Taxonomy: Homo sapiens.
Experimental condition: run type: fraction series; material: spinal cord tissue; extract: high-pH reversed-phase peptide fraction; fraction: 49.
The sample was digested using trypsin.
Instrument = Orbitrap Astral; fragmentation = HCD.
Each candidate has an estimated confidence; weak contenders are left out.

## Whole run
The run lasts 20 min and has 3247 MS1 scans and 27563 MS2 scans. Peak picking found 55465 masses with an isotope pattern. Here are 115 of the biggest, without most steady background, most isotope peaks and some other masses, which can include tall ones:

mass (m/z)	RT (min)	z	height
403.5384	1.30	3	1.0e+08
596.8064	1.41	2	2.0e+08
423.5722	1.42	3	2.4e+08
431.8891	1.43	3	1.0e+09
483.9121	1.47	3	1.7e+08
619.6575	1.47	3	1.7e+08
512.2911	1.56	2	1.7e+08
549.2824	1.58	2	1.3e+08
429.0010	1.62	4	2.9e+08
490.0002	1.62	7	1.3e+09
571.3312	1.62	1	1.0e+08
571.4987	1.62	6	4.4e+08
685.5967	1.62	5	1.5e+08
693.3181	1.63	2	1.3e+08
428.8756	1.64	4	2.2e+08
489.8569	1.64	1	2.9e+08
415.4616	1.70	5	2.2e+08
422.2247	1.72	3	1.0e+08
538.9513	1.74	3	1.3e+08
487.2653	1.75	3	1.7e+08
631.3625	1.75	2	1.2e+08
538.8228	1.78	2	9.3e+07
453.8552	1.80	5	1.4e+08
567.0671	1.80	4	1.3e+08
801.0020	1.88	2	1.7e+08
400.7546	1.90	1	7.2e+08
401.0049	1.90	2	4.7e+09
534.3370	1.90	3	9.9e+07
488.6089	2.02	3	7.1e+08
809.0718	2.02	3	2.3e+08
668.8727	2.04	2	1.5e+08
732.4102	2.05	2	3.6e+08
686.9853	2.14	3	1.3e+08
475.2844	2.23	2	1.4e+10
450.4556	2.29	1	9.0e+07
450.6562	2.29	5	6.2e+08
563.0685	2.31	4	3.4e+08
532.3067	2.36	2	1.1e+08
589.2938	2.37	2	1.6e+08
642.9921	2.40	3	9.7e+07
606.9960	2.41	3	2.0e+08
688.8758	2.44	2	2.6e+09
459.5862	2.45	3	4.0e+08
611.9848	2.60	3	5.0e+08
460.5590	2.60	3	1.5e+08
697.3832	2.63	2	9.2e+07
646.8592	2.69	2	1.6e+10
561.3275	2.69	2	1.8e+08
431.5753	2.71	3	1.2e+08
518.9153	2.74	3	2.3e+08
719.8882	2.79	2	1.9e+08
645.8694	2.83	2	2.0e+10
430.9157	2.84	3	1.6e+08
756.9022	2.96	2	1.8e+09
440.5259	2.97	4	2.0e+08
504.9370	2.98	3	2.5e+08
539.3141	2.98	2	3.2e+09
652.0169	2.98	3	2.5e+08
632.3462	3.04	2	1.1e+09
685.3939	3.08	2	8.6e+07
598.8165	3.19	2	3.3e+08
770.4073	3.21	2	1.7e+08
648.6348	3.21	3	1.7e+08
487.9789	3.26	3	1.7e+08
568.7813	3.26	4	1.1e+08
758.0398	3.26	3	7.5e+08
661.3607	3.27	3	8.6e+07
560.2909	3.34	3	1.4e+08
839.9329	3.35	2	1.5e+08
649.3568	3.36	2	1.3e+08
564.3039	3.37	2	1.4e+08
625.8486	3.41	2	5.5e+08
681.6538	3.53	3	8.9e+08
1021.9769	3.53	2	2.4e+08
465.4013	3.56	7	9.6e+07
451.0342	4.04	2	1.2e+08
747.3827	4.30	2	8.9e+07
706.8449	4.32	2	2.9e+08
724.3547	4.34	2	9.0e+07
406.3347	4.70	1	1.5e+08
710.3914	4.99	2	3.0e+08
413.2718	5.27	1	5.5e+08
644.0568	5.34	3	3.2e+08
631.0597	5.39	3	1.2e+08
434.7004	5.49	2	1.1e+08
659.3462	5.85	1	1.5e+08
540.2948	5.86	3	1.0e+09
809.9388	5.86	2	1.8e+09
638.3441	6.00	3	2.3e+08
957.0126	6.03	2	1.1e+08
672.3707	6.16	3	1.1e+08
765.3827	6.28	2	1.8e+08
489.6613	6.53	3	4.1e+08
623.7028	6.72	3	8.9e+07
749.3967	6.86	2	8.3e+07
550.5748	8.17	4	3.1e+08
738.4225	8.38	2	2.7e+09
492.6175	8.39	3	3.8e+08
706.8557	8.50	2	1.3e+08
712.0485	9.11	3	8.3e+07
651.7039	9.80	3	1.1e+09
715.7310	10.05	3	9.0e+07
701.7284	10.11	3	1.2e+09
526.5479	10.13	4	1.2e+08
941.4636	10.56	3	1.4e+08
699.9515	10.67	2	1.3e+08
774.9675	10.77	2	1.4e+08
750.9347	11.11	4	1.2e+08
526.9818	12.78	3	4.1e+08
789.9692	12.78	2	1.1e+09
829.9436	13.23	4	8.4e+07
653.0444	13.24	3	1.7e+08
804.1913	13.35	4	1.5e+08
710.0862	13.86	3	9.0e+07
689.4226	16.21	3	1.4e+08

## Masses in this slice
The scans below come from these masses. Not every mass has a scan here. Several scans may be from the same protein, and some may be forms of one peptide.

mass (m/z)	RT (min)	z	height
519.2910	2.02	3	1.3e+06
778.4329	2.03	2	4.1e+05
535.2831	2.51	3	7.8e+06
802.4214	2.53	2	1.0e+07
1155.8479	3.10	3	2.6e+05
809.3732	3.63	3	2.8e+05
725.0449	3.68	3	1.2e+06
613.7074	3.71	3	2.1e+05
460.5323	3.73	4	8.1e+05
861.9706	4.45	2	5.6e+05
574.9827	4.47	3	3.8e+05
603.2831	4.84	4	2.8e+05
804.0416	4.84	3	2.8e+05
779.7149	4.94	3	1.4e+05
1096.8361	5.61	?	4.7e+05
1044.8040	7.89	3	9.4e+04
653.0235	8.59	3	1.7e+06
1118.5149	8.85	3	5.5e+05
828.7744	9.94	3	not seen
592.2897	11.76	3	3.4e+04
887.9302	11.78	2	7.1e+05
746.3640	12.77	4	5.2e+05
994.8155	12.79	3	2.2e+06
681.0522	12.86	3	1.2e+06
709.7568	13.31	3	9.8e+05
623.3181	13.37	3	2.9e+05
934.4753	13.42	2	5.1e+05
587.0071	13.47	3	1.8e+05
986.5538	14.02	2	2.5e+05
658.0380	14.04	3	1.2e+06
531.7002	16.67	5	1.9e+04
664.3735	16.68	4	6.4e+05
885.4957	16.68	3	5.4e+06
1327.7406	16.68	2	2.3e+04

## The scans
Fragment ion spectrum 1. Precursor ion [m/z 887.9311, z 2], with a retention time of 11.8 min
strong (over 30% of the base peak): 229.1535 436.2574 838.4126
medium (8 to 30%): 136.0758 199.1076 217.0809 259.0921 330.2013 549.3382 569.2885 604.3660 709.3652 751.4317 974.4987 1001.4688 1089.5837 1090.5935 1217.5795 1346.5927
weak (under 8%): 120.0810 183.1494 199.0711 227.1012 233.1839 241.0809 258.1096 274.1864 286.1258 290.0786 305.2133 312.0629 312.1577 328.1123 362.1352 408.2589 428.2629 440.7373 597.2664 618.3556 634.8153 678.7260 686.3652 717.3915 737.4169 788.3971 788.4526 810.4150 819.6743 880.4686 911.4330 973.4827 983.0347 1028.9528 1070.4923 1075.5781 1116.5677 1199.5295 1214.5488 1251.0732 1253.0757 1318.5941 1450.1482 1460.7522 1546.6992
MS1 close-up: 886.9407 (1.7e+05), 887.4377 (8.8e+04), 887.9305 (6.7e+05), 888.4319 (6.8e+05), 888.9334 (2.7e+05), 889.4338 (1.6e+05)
Suggested sequence: (tmtpro)-MIC(cam)EYSEEVTPI (99%)
Protein: Importin-7 (IPO7, O95373)
Peak annotations: 229.1535 is y2, 838.4126 is b4, 436.2574 is b1, 549.3382 is b2, 709.3652 is b3, 136.0758 is imm Y, 259.0921 is internal-EE, 1346.5927 is b8, 330.2013 is y3, 217.0809 is internal-SE, 1001.4688 is b5, 199.1076 is internal-TP, 305.2133 is cleaved tag, 408.2589 is a1, 973.4827 is a5, 1546.6992 is b10, 199.0711 is internal-SE-H2O, 241.0809 is internal-EE-H2O, 810.4150 is a4, 1199.5295 is b7-H2O, 1070.4923 is b6-H2O, 1318.5941 is a8, 290.0786 is internal-C(cam)E

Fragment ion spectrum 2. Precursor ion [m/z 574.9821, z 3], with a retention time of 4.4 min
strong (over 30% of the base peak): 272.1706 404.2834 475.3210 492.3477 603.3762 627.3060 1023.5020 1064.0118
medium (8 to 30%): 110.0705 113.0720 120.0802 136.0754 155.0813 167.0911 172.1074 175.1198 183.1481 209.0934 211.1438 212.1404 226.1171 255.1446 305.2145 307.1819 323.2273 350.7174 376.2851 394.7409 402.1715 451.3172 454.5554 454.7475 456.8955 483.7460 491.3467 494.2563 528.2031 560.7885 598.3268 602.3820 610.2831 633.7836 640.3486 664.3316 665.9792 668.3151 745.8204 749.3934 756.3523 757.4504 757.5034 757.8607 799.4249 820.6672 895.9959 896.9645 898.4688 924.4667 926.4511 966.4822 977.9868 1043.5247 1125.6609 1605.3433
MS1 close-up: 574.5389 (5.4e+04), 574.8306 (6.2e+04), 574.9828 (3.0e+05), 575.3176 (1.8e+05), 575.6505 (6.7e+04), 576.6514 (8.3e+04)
Suggested sequence: (tmtpro)-VAQPGPLEPEEPR (99%)
Protein: DDRGK domain-containing protein 1 (DDRGK1, Q96HY6)
Peak annotations: 603.3762 is b3, 627.3060 is y5, 475.3210 is b2, 272.1706 is y2, 404.2834 is b1, 1023.5020 is y9, 966.4822 is y8, 376.2851 is a1, 757.4504 is b5, 610.2831 is y5-NH3, 255.1446 is y2-NH3, 756.3523 is y6, 175.1198 is y1, 560.7885 is y10(2+), 494.2563 is internal-PGPLE, 305.2145 is cleaved tag, 483.7460 is y8(2+)

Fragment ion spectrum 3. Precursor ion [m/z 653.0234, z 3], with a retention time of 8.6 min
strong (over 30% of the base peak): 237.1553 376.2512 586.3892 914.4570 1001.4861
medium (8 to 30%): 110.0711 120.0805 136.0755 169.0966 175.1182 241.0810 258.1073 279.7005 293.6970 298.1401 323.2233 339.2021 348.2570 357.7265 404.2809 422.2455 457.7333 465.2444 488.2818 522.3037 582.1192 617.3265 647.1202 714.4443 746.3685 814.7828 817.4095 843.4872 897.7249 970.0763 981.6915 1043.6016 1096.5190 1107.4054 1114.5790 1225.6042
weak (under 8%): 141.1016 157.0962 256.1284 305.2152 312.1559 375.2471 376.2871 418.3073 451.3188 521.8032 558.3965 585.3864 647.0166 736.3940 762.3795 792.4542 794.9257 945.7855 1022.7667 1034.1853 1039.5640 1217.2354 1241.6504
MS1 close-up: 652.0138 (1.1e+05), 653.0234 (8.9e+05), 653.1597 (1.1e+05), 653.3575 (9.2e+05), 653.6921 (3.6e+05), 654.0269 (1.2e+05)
Suggested sequence: (tmtpro)-APLQELSPAEEEALR (99%)
Protein: 4-hydroxy-2-oxoglutarate aldolase, mitochondrial (HOGA1, Q86XE5)
Peak annotations: 914.4570 is y8, 376.2512 is b1, 586.3892 is b3, 1001.4861 is y9, 714.4443 is b4, 843.4872 is b5, 175.1182 is y1, 1114.5790 is y10, 617.3265 is y5, 817.4095 is y7, 746.3685 is y6, 1043.6016 is b7, 169.0966 is internal-PA, 348.2570 is a1, 457.7333 is y8(2+), 488.2818 is y4, 298.1401 is internal-PAE, 258.1073 is internal-QE, 1225.6042 is y11-H2O, 339.2021 is internal-PLQ, 256.1284 is internal-SPA, 141.1016 is internal-PA-CO, 647.0166 is prec-H2O(3+), 558.3965 is a3, 305.2152 is cleaved tag

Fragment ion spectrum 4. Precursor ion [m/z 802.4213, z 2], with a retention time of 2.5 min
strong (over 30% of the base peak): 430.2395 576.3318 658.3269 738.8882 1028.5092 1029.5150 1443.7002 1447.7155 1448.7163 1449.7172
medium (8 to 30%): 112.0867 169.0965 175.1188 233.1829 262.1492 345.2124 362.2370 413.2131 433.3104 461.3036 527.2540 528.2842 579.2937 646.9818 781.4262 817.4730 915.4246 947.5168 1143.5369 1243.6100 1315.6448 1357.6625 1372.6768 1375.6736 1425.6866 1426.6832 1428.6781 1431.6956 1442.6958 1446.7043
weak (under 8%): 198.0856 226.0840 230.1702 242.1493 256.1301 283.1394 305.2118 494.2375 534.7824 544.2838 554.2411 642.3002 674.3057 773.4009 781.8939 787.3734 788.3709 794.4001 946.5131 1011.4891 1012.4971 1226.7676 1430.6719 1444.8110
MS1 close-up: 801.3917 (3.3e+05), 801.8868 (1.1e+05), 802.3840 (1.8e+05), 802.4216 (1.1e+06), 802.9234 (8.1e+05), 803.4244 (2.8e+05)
Suggested sequence: (tmtpro)-GVDLQENNPASR (99%)
Protein: Ras-related protein Rab-5C (RAB5C, P51148)
Peak annotations: 576.3318 is b3, 430.2395 is y4, 1028.5092 is y9, 658.3269 is y6, 362.2370 is b1, 413.2131 is y4-NH3, 175.1188 is y1, 461.3036 is b2, 112.0867 is imm R-NH3, 1143.5369 is y10, 817.4730 is b5, 915.4246 is y8, 527.2540 is y5-NH3, 433.3104 is a2, 262.1492 is y2, 946.5131 is b6, 283.1394 is internal-NPA, 544.2838 is y5, 787.3734 is y7, 1012.4971 is y9-NH3+i, 305.2118 is cleaved tag, 256.1301 is internal-PAS, 1011.4891 is y9-NH3

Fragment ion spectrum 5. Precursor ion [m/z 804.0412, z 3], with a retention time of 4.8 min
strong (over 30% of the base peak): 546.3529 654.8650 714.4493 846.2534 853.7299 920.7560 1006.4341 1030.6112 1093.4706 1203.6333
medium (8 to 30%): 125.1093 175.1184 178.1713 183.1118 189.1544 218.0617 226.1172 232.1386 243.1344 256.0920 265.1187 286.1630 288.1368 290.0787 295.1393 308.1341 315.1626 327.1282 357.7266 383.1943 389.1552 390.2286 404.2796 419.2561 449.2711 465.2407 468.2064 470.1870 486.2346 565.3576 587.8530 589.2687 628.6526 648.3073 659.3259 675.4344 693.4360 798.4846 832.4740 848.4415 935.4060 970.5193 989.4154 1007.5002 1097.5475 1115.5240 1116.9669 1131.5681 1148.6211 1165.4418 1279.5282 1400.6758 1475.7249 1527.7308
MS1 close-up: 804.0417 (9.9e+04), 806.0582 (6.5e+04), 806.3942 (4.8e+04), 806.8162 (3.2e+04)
Suggested sequence: (tmtpro)-ALGPAGC(cam)EADASAPATC(cam)AEMR (90%)
Protein: Agrin (AGRN, O00468)
Peak annotations: 714.4493 is b5, 1093.4706 is y10, 546.3529 is b3, 1006.4341 is y9, 935.4060 is y8, 226.1172 is internal-GPA, 989.4154 is y9-NH3, 468.2064 is y8(2+), 1131.5681 is b9, 1279.5282 is y12, 175.1184 is y1, 1475.7249 is b13

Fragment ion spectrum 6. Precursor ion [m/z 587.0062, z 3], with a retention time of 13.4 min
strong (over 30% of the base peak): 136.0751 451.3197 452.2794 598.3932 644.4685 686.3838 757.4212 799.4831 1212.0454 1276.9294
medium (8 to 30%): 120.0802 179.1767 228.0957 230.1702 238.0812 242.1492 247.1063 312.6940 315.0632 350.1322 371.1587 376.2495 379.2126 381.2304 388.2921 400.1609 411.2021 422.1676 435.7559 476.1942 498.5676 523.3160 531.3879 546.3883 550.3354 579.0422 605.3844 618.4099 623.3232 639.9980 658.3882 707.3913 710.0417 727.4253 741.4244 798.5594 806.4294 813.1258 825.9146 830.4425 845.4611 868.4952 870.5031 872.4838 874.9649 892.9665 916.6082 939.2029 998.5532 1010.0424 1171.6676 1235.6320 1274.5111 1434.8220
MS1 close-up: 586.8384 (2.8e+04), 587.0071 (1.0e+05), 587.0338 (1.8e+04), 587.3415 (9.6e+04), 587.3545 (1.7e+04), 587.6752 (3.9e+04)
Suggested sequence: (tmtpro)-FAYALQYFK(tmtpro) (99%)
Protein: Heat shock 70 kDa protein 12A (HSPA12A, O43301)
Peak annotations: 757.4212 is b4, 451.3197 is y1, 686.3838 is b3, 136.0751 is imm Y, 598.3932 is y2, 452.2794 is b1, 523.3160 is b2, 120.0802 is imm F, 658.3882 is a3, 381.2304 is y3(2+), 870.5031 is b5, 998.5532 is b6, 872.4838 is y4-NH3

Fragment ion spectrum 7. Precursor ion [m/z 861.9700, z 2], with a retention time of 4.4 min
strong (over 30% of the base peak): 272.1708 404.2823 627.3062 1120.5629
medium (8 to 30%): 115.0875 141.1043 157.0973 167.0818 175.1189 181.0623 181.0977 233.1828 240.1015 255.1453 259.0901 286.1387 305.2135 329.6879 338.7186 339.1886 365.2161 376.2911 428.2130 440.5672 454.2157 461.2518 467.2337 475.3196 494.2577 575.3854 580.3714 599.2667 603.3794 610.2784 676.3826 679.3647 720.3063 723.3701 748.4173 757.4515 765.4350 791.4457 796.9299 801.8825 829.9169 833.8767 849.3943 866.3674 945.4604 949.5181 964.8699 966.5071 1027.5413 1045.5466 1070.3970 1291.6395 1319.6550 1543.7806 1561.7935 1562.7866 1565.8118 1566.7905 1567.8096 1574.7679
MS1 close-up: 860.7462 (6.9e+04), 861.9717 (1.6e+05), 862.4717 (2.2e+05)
Same neutral mass as scan 2, at another charge and at about the same time. The peaks in common include that scan's b1, b2, b3, b5, y1, y2 and y5.
Suggested sequence: (tmtpro)-VAQPGPLEPEEPR (99%)
Protein: DDRGK domain-containing protein 1 (DDRGK1, Q96HY6)
Peak annotations: 627.3062 is y5, 1120.5629 is y10, 404.2823 is b1, 272.1708 is y2, 475.3196 is b2, 575.3854 is a3, 603.3794 is b3, 1319.6550 is y12, 255.1453 is y2-NH3, 757.4515 is b5, 494.2577 is internal-PGPLE, 610.2784 is y5-NH3, 376.2911 is a1, 175.1189 is y1, 259.0901 is internal-EE, 305.2135 is cleaved tag, 365.2161 is internal-PGPL

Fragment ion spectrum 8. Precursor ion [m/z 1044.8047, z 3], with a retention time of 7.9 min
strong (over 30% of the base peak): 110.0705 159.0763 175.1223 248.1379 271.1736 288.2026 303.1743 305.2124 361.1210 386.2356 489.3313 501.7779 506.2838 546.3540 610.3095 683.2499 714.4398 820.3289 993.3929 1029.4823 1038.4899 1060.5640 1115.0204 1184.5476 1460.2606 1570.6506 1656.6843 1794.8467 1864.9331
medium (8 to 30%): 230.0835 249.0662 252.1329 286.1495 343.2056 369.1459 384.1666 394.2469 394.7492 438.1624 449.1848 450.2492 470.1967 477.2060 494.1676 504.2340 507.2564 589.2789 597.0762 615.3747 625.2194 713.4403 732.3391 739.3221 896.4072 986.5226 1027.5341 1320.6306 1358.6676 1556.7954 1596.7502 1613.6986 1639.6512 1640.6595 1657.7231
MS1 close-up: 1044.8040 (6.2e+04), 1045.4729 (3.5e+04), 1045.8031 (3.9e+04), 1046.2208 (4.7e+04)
Suggested sequence: (tmtpro)-ALGPAGC(cam)EADASAPATC(cam)AEMRC(cam)EFGAR at M+2 (85%)
Protein: Agrin (AGRN, O00468)
Peak annotations: 714.4398 is b5, 546.3540 is b3, 305.2124 is cleaved tag, 303.1743 is y3, 489.3313 is b2, 175.1223 is y1, 286.1495 is y3-NH3, 450.2492 is y4, 739.3221 is y6

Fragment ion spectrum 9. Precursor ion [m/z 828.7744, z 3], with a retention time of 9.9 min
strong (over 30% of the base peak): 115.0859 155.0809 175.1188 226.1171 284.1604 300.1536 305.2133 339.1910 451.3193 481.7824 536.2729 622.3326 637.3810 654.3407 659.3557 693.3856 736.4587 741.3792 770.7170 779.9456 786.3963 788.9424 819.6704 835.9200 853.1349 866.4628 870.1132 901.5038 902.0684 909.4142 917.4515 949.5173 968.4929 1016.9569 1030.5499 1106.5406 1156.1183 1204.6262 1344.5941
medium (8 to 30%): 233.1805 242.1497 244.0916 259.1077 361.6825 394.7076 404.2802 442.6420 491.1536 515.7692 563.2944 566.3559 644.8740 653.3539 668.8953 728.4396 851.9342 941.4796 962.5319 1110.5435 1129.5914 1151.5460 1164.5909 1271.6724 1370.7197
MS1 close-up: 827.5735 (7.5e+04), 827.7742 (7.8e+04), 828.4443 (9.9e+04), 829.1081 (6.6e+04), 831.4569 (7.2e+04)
Suggested sequence: (tmtpro)-EEPQELLQSQDFVGEK(tmtpro) (90%)
Protein: Arginyl-tRNA--protein transferase 1 (ATE1, O95260)
Peak annotations: 637.3810 is y3, 917.4515 is b5, 305.2133 is cleaved tag, 451.3193 is y1, 736.4587 is y4, 1030.5499 is b6, 563.2944 is b2, 1271.6724 is b8

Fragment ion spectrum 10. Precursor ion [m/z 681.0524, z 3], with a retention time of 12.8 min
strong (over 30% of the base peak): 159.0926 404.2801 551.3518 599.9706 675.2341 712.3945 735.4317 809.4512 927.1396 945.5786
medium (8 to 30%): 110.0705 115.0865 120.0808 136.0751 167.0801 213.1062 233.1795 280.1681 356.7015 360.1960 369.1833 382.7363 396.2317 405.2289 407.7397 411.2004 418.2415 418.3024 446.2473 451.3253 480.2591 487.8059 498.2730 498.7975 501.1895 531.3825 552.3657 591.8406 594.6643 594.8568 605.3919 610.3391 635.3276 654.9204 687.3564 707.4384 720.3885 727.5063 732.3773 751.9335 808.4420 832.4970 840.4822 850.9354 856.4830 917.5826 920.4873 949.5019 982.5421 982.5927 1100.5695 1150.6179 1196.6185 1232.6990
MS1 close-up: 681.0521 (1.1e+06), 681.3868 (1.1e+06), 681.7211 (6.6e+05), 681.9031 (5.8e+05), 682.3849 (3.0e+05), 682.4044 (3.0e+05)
Suggested sequence: (tmtpro)-VFPSPLWTPC(cam)TK(tmtpro) (99%)
Protein: Prepronociceptin (PNOC, Q13519)
Peak annotations: 404.2801 is b1, 809.4512 is y4, 159.0926 is imm W, 551.3518 is b2, 712.3945 is y3, 945.5786 is b6, 735.4317 is b4, 451.3253 is y1, 396.2317 is y4-H2O(2+), 552.3657 is y2, 1232.6990 is b8, 120.0808 is imm F, 405.2289 is y4(2+), 498.2730 is internal-PLWT, 917.5826 is a6, 832.4970 is b5, 707.4384 is a4, 356.7015 is y3(2+)

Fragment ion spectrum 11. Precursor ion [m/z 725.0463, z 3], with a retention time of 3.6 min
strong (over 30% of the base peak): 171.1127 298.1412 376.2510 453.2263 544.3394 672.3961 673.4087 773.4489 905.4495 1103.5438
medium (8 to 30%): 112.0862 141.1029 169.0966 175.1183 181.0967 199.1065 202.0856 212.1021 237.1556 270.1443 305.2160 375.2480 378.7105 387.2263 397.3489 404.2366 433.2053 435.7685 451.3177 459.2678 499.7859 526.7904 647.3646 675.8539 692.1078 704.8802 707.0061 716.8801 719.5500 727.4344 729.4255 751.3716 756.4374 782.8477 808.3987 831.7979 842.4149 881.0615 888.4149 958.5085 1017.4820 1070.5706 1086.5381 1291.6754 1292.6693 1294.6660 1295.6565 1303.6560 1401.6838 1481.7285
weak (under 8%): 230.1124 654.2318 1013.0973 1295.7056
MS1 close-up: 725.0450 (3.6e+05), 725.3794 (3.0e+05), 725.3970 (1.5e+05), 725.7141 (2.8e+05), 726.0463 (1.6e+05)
Suggested sequence: (tmtpro)-APAQTPAEPTPGYEVGQR (99%)
Protein: Tuberin (TSC2, P49815)
Peak annotations: 1103.5438 is y10, 376.2510 is b1, 672.3961 is b4, 544.3394 is b3, 905.4495 is y8, 453.2263 is y8(2+), 773.4489 is b5, 298.1412 is internal-PAE, 171.1127 is internal-TP-CO, 169.0966 is internal-PA, 175.1183 is y1, 270.1443 is internal-TPA, 459.2678 is y4, 181.0967 is internal-TP-H2O, 305.2160 is cleaved tag, 808.3987 is y7, 751.3716 is y6, 1070.5706 is b8, 888.4149 is y8-NH3, 141.1029 is internal-PA-CO, 199.1065 is internal-TP, 112.0862 is imm R-NH3, 212.1021 is internal-QT-H2O, 230.1124 is internal-QT

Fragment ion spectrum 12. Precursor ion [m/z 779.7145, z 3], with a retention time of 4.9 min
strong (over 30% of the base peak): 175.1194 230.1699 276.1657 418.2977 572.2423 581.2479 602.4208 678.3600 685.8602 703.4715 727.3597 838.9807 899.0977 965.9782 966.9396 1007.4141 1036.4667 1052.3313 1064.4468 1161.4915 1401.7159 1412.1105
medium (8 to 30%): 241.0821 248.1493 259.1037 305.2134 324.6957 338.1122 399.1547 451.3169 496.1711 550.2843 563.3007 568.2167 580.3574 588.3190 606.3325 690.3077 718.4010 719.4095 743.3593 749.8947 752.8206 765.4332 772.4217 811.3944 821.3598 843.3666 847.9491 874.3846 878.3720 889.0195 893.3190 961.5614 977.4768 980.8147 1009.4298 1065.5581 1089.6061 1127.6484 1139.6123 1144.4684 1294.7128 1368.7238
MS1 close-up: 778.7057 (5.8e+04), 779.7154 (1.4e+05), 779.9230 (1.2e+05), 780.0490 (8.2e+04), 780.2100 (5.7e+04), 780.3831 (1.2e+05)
Suggested sequence: (tmtpro)-LLATEEQSPGEGDGNC(cam)VTR (99%)
Protein: Ceruloplasmin (CP, P00450)
Peak annotations: 1161.4915 is y11, 418.2977 is b1, 703.4715 is b4, 1064.4468 is y10, 602.4208 is b3, 1007.4141 is y9, 276.1657 is y2, 175.1194 is y1, 581.2479 is y11(2+), 572.2423 is y11-H2O(2+), 878.3720 is y8, 961.5614 is b6, 1089.6061 is b7, 821.3598 is y7, 305.2134 is cleaved tag, 1144.4684 is y11-NH3

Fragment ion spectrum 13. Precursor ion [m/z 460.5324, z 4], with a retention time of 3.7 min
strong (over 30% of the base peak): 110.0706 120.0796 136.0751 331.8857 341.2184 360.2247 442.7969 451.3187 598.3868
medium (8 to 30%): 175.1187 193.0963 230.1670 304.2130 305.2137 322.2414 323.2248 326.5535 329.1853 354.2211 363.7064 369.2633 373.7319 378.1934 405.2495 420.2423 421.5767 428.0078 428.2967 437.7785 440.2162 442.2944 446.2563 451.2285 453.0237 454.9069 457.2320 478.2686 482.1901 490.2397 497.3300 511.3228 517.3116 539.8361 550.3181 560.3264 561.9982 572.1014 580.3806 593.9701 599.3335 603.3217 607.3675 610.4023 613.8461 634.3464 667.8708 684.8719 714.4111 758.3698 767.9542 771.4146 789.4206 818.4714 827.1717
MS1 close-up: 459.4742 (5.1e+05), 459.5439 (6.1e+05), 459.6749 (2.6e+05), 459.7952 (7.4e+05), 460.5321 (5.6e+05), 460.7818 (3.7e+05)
Suggested sequence: (tmtpro)-K(tmtpro)FHGYFK(tmtpro) (99%)
Protein: Oxidized purine nucleoside triphosphate hydrolase (NUDT1, P36639)
Peak annotations: 442.7969 is b2(2+), 110.0706 is imm H, 451.3187 is y1, 598.3868 is y2, 360.2247 is b4(3+), 341.2184 is b3(3+), 136.0751 is imm Y, 120.0796 is imm F, 539.8361 is b4(2+), 369.2633 is b1(2+), 305.2137 is cleaved tag, 478.2686 is y5(2+), 511.3228 is b3(2+), 818.4714 is y4, 580.3806 is y2-H2O

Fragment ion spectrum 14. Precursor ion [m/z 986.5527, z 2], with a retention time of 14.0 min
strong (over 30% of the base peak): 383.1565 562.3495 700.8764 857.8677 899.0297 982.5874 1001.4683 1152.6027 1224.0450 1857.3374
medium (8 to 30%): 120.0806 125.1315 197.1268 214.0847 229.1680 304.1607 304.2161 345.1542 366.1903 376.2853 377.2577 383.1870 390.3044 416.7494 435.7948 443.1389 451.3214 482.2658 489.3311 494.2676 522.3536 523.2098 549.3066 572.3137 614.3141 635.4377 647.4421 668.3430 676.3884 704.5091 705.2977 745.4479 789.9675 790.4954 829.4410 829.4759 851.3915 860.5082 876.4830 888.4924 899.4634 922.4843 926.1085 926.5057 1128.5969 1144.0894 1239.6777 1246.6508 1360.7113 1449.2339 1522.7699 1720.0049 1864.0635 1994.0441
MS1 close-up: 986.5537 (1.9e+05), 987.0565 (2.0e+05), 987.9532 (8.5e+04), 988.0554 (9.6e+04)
Suggested sequence: (tmtpro)-GISLANWMC(cam)LAK(tmtpro) (90%)
Protein: Lysozyme C (LYZ, P61626)
Peak annotations: 562.3495 is b3, 860.5082 is b6, 926.5057 is y5, 451.3214 is y1, 522.3536 is y2, 635.4377 is y3

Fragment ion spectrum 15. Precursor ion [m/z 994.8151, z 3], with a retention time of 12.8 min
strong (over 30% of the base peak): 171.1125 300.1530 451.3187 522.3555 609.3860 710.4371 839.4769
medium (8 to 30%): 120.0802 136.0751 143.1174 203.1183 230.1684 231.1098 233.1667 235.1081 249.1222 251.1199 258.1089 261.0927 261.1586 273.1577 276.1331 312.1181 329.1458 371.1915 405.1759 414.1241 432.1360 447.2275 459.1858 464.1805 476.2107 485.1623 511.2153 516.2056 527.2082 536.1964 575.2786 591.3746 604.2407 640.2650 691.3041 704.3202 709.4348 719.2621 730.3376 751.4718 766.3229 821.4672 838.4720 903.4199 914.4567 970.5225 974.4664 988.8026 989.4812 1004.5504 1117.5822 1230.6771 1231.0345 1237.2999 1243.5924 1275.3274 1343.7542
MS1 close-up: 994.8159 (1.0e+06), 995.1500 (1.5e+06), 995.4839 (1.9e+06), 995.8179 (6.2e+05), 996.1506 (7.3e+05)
Suggested sequence: AVEFQEAQAYADDNSLLFMETSAK(tmtpro) (99%)
Protein: Ras-related protein Rab-5C (RAB5C, P51148)
Peak annotations: 451.3187 is y1, 522.3555 is y2, 609.3860 is y3, 710.4371 is y4, 171.1125 is b2, 300.1530 is b3, 839.4769 is y5, 405.1759 is internal-EFQ, 276.1331 is internal-FQ, 974.4664 is b9, 903.4199 is b8, 704.3202 is b6, 233.1667 is internal-LF-CO, 261.1586 is internal-LF, 575.2786 is b5, 476.2107 is internal-FQEA, 447.2275 is b4, 970.5225 is y6, 821.4672 is y5-H2O, 235.1081 is internal-AY, 432.1360 is internal-DDNS, 1117.5822 is y7, 120.0802 is imm F, 988.8026 is prec-H2O(3+), 136.0751 is imm Y, 143.1174 is a2, 1230.6771 is y8, 329.1458 is internal-QEA, 258.1089 is internal-QE, 591.3746 is y3-H2O, 914.4567 is y14-H2O(2+), 1343.7542 is y9

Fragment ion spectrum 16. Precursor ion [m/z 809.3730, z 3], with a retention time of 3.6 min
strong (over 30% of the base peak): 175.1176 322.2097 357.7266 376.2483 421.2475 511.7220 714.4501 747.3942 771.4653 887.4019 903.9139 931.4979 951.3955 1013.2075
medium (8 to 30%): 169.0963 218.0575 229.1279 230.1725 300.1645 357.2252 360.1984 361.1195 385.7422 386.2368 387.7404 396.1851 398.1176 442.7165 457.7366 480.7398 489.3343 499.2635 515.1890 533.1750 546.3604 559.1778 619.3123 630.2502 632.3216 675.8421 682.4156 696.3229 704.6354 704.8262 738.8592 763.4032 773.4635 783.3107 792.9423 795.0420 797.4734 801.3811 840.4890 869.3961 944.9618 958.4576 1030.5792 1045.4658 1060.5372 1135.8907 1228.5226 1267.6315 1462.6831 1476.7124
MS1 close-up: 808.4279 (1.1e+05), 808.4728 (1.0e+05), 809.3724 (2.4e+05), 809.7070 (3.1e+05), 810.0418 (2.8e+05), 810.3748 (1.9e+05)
Against scan 5, this peptide measures about 16.00 Da heavier. The peaks in common include that scan's b3, b5 and y1. Shifted by that mass: scan 5's y8 to 951.3955.
Suggested sequence: (tmtpro)-ALGPAGC(cam)EADASAPATC(cam)AEM(ox)R (99%)
Protein: Agrin (AGRN, O00468)
Peak annotations: 771.4653 is b6, 887.4019 is y8-CH4SO, 951.3955 is y8, 376.2483 is b1, 175.1176 is y1, 714.4501 is b5, 931.4979 is b7, 511.7220 is y9(2+), 515.1890 is internal-PAGC(cam)E, 1045.4658 is y10-CH4SO, 489.3343 is b2, 361.1195 is internal-C(cam)EA, 546.3604 is b3, 1060.5372 is b8, 783.3107 is y6, 630.2502 is internal-PATC(cam)AE

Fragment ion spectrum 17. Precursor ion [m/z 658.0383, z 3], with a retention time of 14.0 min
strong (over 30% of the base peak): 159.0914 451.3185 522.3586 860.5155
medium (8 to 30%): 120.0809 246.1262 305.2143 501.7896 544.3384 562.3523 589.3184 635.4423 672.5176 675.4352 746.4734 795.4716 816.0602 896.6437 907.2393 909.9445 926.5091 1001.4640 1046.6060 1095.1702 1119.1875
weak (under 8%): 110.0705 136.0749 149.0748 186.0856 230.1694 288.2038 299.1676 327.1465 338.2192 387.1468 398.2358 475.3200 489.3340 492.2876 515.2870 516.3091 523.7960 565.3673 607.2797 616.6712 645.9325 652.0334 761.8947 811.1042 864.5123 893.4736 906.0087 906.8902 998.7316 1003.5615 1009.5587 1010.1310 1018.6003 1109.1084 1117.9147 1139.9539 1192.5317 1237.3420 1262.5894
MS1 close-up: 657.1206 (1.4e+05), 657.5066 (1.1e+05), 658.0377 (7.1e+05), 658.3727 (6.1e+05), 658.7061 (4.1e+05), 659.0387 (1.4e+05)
Same neutral mass as scan 14, in a different charge state and at about the same time. The peaks in common include scan 14's b3, b6, y1, y2, y3 and y5.
Suggested sequence: (tmtpro)-GISLANWMC(cam)LAK(tmtpro) (99%)
Protein: Lysozyme C (LYZ, P61626)
Peak annotations: 159.0914 is imm W, 860.5155 is b6, 451.3185 is y1, 522.3586 is y2, 795.4716 is y4, 675.4352 is b4, 746.4734 is b5, 562.3523 is b3, 305.2143 is cleaved tag, 635.4423 is y3, 544.3384 is b3-H2O, 926.5091 is y5, 1046.6060 is b7, 475.3200 is b2, 398.2358 is y4(2+), 652.0334 is prec-H2O(3+), 1018.6003 is a7, 186.0856 is internal-AN

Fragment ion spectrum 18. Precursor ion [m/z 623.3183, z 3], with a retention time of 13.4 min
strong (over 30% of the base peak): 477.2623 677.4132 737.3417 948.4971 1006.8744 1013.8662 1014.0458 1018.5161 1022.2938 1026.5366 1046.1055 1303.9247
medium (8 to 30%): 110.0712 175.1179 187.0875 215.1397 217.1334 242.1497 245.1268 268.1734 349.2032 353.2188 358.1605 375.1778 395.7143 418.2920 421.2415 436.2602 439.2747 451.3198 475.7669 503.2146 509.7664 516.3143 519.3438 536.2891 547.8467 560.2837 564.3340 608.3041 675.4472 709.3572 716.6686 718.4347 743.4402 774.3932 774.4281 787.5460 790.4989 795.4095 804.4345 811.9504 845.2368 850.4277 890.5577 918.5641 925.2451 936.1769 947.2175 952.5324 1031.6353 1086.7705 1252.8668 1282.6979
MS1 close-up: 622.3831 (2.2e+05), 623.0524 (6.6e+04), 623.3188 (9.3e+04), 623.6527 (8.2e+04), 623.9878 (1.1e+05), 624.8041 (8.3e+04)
Suggested sequence: (tmtpro)-GDMEIPFEEVLER (99%)
Protein: Wolframin (WFS1, O76024)
Peak annotations: 1018.5161 is y8, 737.3417 is b4, 477.2623 is b2, 175.1179 is y1, 850.4277 is b5, 608.3041 is b3, 774.3932 is y6, 516.3143 is y4, 509.7664 is y8(2+)

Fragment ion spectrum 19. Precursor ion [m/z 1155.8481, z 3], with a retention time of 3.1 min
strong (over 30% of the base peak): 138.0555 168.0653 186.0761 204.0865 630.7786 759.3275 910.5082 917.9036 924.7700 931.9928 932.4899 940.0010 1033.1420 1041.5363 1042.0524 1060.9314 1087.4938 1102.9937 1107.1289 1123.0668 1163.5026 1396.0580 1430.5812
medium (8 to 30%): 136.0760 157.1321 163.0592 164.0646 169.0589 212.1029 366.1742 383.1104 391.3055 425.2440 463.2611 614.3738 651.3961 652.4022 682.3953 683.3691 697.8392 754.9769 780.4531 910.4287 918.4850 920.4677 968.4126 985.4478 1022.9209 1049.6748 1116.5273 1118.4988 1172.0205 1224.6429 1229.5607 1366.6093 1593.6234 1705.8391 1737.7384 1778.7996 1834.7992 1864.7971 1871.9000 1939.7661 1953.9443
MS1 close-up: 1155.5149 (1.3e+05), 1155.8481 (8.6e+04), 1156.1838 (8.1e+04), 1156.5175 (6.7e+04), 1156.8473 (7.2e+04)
Suggested sequence: (tmtpro)-GSGVGEC(cam)GDHPC(cam)LPNPC(cam)HGGAPC(cam)QNLEAGR at M+1 (60%)
Protein: Agrin (AGRN, O00468), if the peptide is right
Peak annotations: 917.9036 is y17(2+), 1430.5812 is y26(2+), 759.3275 is b12(2+), 1102.9937 is y20(2+), 630.7786 is b10(2+), 1834.7992 is y17, 1229.5607 is y12, 1118.4988 is b18(2+), 1366.6093 is y13, 1737.7384 is y16

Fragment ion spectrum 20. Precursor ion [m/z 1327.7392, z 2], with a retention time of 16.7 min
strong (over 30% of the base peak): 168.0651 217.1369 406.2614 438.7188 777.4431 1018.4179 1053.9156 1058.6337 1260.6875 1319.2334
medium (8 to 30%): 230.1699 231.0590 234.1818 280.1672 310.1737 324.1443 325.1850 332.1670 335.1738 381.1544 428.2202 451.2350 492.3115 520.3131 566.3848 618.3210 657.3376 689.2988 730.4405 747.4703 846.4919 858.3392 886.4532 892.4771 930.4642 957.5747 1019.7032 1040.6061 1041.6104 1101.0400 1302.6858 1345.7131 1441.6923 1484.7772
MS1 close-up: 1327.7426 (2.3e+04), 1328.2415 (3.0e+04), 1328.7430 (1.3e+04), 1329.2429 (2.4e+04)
Suggested sequence: (tmtpro)-TNPLNITLPFSFIDYYK(tmtpro) (90%)
Protein: Heat shock 70 kDa protein 12A (HSPA12A, O43301)
Peak annotations: 1319.2334 is prec-NH3(2+), 777.4431 is y3, 1058.6337 is b7, 406.2614 is b1, 1041.6104 is b7-NH3, 1040.6061 is b7-H2O, 520.3131 is b2, 892.4771 is y4, 492.3115 is a2, 730.4405 is b4, 957.5747 is b6

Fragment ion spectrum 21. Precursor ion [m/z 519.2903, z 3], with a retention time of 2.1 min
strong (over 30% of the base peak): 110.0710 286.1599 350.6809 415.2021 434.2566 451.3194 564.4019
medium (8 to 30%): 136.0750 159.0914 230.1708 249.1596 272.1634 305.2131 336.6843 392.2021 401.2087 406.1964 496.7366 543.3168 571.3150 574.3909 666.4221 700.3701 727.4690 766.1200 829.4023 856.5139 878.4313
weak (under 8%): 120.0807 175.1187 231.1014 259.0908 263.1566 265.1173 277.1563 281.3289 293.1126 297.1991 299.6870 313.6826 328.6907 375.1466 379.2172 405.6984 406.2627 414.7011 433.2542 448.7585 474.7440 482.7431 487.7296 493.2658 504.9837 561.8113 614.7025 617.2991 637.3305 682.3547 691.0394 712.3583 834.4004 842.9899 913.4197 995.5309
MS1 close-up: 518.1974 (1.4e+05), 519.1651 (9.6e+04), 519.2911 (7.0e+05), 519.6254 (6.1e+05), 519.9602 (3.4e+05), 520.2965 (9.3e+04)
Suggested sequence: (tmtpro)-EHEEYLK(tmtpro) (99%)
Protein: DDRGK domain-containing protein 1 (DDRGK1, Q96HY6)
Peak annotations: 451.3194 is y1, 286.1599 is b2(2+), 350.6809 is b3(2+), 564.4019 is y2, 415.2021 is b4(2+), 110.0710 is imm H, 434.2566 is b1, 136.0750 is imm Y, 571.3150 is b2, 727.4690 is y3, 305.2131 is cleaved tag, 406.1964 is b4-H2O(2+), 496.7366 is b5(2+), 700.3701 is b3, 543.3168 is a2, 856.5139 is y4, 829.4023 is b4, 406.2627 is a1, 259.0908 is internal-EE, 561.8113 is y6(2+), 265.1173 is internal-EY-CO, 293.1126 is internal-EY, 277.1563 is b2-H2O(2+), 487.7296 is b5-H2O(2+), 682.3547 is b3-H2O

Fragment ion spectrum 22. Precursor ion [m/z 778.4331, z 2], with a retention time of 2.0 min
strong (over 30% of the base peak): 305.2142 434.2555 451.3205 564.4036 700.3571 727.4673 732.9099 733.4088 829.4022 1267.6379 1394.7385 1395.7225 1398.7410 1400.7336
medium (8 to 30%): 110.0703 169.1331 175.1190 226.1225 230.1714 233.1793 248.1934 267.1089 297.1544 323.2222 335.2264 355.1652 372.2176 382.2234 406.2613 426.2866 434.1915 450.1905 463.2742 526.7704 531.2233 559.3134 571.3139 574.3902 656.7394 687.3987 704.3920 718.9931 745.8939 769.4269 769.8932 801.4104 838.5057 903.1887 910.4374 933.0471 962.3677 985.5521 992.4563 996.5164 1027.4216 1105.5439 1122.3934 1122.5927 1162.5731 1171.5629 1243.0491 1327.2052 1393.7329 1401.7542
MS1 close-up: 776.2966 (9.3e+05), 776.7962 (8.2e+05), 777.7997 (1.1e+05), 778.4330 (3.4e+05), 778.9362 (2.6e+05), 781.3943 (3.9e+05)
Same neutral mass as scan 21, in a different charge state and at about the same time. Shared peaks include scan 21's b1, b2, b3, b4, y1, y2 and y3.
Suggested sequence: (tmtpro)-EHEEYLK(tmtpro) (99%)
Protein: DDRGK domain-containing protein 1 (DDRGK1, Q96HY6)
Peak annotations: 451.3205 is y1, 434.2555 is b1, 727.4673 is y3, 829.4022 is b4, 700.3571 is b3, 305.2142 is cleaved tag, 564.4036 is y2, 110.0703 is imm H, 992.4563 is b5, 571.3139 is b2, 1105.5439 is b6, 985.5521 is y5, 406.2613 is a1, 769.4269 is prec-H2O(2+), 838.5057 is y4-H2O

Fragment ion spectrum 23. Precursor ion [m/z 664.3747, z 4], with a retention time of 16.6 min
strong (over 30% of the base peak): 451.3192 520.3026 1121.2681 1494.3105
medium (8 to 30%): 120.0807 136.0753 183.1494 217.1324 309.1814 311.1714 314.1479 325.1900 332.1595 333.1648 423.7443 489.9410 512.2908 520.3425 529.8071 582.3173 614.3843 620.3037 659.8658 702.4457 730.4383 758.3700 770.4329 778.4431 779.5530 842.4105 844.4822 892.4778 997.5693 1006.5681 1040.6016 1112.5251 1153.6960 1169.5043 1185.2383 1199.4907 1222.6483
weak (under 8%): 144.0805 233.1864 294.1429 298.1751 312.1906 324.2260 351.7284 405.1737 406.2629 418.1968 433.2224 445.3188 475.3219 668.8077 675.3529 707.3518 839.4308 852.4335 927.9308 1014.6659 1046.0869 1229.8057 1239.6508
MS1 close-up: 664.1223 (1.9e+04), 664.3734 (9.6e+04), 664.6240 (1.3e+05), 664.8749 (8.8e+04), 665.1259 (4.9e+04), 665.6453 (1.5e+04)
Same neutral mass as scan 20, in a different charge state and at about the same time. Recurring here: scan 20's b1, b2, b4 and y4.
Suggested sequence: (tmtpro)-TNPLNITLPFSFIDYYK(tmtpro) (99%)
Protein: Heat shock 70 kDa protein 12A (HSPA12A, O43301)
Peak annotations: 520.3026 is b2, 451.3192 is y1, 614.3843 is y2, 136.0753 is imm Y, 120.0807 is imm F, 1040.6016 is b7-H2O, 730.4383 is b4, 659.8658 is prec-H2O(4+), 892.4778 is y4, 1222.6483 is y7-NH3, 314.1479 is internal-PFS-H2O, 702.4457 is a4, 1153.6960 is b8-H2O, 844.4822 is b5, 332.1595 is internal-PFS, 312.1906 is internal-TLP, 1239.6508 is y7, 406.2629 is b1

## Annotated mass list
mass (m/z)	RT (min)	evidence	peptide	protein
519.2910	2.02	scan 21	(tmtpro)-EHEEYLK(tmtpro)	DDRGK1
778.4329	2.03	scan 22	(tmtpro)-EHEEYLK(tmtpro)	DDRGK1
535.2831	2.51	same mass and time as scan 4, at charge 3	(tmtpro)-GVDLQENNPASR	RAB5C
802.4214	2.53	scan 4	(tmtpro)-GVDLQENNPASR	RAB5C
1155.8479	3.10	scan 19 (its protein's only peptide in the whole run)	(tmtpro)-GSGVGEC(cam)GDHPC(cam)LPNPC(cam)HGGAPC(cam)QNLEAGR at M+1 (uncertain)	AGRN, if the peptide is right (rests on one peptide)
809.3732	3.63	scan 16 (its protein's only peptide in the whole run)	(tmtpro)-ALGPAGC(cam)EADASAPATC(cam)AEM(ox)R	AGRN (rests on one peptide)
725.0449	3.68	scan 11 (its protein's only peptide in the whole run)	(tmtpro)-APAQTPAEPTPGYEVGQR	TSC2 (rests on one peptide)
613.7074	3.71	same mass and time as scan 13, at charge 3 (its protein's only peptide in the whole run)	(tmtpro)-K(tmtpro)FHGYFK(tmtpro)	NUDT1 (rests on one peptide)
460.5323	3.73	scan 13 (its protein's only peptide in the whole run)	(tmtpro)-K(tmtpro)FHGYFK(tmtpro)	NUDT1 (rests on one peptide)
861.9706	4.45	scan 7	(tmtpro)-VAQPGPLEPEEPR	DDRGK1
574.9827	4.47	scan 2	(tmtpro)-VAQPGPLEPEEPR	DDRGK1
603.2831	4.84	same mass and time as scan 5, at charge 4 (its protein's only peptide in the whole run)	(tmtpro)-ALGPAGC(cam)EADASAPATC(cam)AEMR	AGRN (rests on one peptide)
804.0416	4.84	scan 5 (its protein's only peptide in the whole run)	(tmtpro)-ALGPAGC(cam)EADASAPATC(cam)AEMR	AGRN (rests on one peptide)
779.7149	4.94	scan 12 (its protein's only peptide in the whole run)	(tmtpro)-LLATEEQSPGEGDGNC(cam)VTR	CP (rests on one peptide)
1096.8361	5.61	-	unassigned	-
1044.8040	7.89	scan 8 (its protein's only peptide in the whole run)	(tmtpro)-ALGPAGC(cam)EADASAPATC(cam)AEMRC(cam)EFGAR at M+2	AGRN (rests on one peptide)
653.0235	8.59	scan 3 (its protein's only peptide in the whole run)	(tmtpro)-APLQELSPAEEEALR	HOGA1 (rests on one peptide)
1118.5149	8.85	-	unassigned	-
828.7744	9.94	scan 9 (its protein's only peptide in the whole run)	(tmtpro)-EEPQELLQSQDFVGEK(tmtpro)	ATE1 (rests on one peptide)
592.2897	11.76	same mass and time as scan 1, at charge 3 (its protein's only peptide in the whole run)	(tmtpro)-MIC(cam)EYSEEVTPI	IPO7 (rests on one peptide)
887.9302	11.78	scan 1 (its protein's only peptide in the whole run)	(tmtpro)-MIC(cam)EYSEEVTPI	IPO7 (rests on one peptide)
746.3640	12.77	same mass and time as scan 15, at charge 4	AVEFQEAQAYADDNSLLFMETSAK(tmtpro)	RAB5C
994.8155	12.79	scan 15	AVEFQEAQAYADDNSLLFMETSAK(tmtpro)	RAB5C
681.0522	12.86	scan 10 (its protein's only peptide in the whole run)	(tmtpro)-VFPSPLWTPC(cam)TK(tmtpro)	PNOC (rests on one peptide)
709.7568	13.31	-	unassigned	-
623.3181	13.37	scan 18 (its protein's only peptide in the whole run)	(tmtpro)-GDMEIPFEEVLER	WFS1 (rests on one peptide)
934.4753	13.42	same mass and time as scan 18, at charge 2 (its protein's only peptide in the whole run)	(tmtpro)-GDMEIPFEEVLER	WFS1 (rests on one peptide)
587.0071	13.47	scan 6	(tmtpro)-FAYALQYFK(tmtpro)	HSPA12A
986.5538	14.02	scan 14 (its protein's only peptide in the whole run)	(tmtpro)-GISLANWMC(cam)LAK(tmtpro)	LYZ (rests on one peptide)
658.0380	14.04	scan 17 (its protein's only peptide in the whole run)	(tmtpro)-GISLANWMC(cam)LAK(tmtpro)	LYZ (rests on one peptide)
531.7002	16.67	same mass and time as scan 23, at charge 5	(tmtpro)-TNPLNITLPFSFIDYYK(tmtpro)	HSPA12A
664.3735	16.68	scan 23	(tmtpro)-TNPLNITLPFSFIDYYK(tmtpro)	HSPA12A
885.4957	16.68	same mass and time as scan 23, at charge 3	(tmtpro)-TNPLNITLPFSFIDYYK(tmtpro)	HSPA12A
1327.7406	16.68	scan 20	(tmtpro)-TNPLNITLPFSFIDYYK(tmtpro)	HSPA12A

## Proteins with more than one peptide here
- Scans 2, 7, 21 and 22: 2 peptides of DDRGK domain-containing protein 1 (DDRGK1, Q96HY6). These scans cover residues 47-59 and 185-191 of its 314 residues.
- Scans 4 and 15: 2 peptides of Ras-related protein Rab-5C (RAB5C, P51148). These scans cover residues 143-166 and 199-210 of its 216 residues.
- Scans 5, 8 and 16: 2 peptides of Agrin (AGRN, O00468). These scans cover residues 885-911 of its 2068 residues. Scan 19 may belong here too.
- Scans 6, 20 and 23: 2 peptides of Heat shock 70 kDa protein 12A (HSPA12A, O43301). These scans cover residues 169-177 and 398-414 of its 675 residues.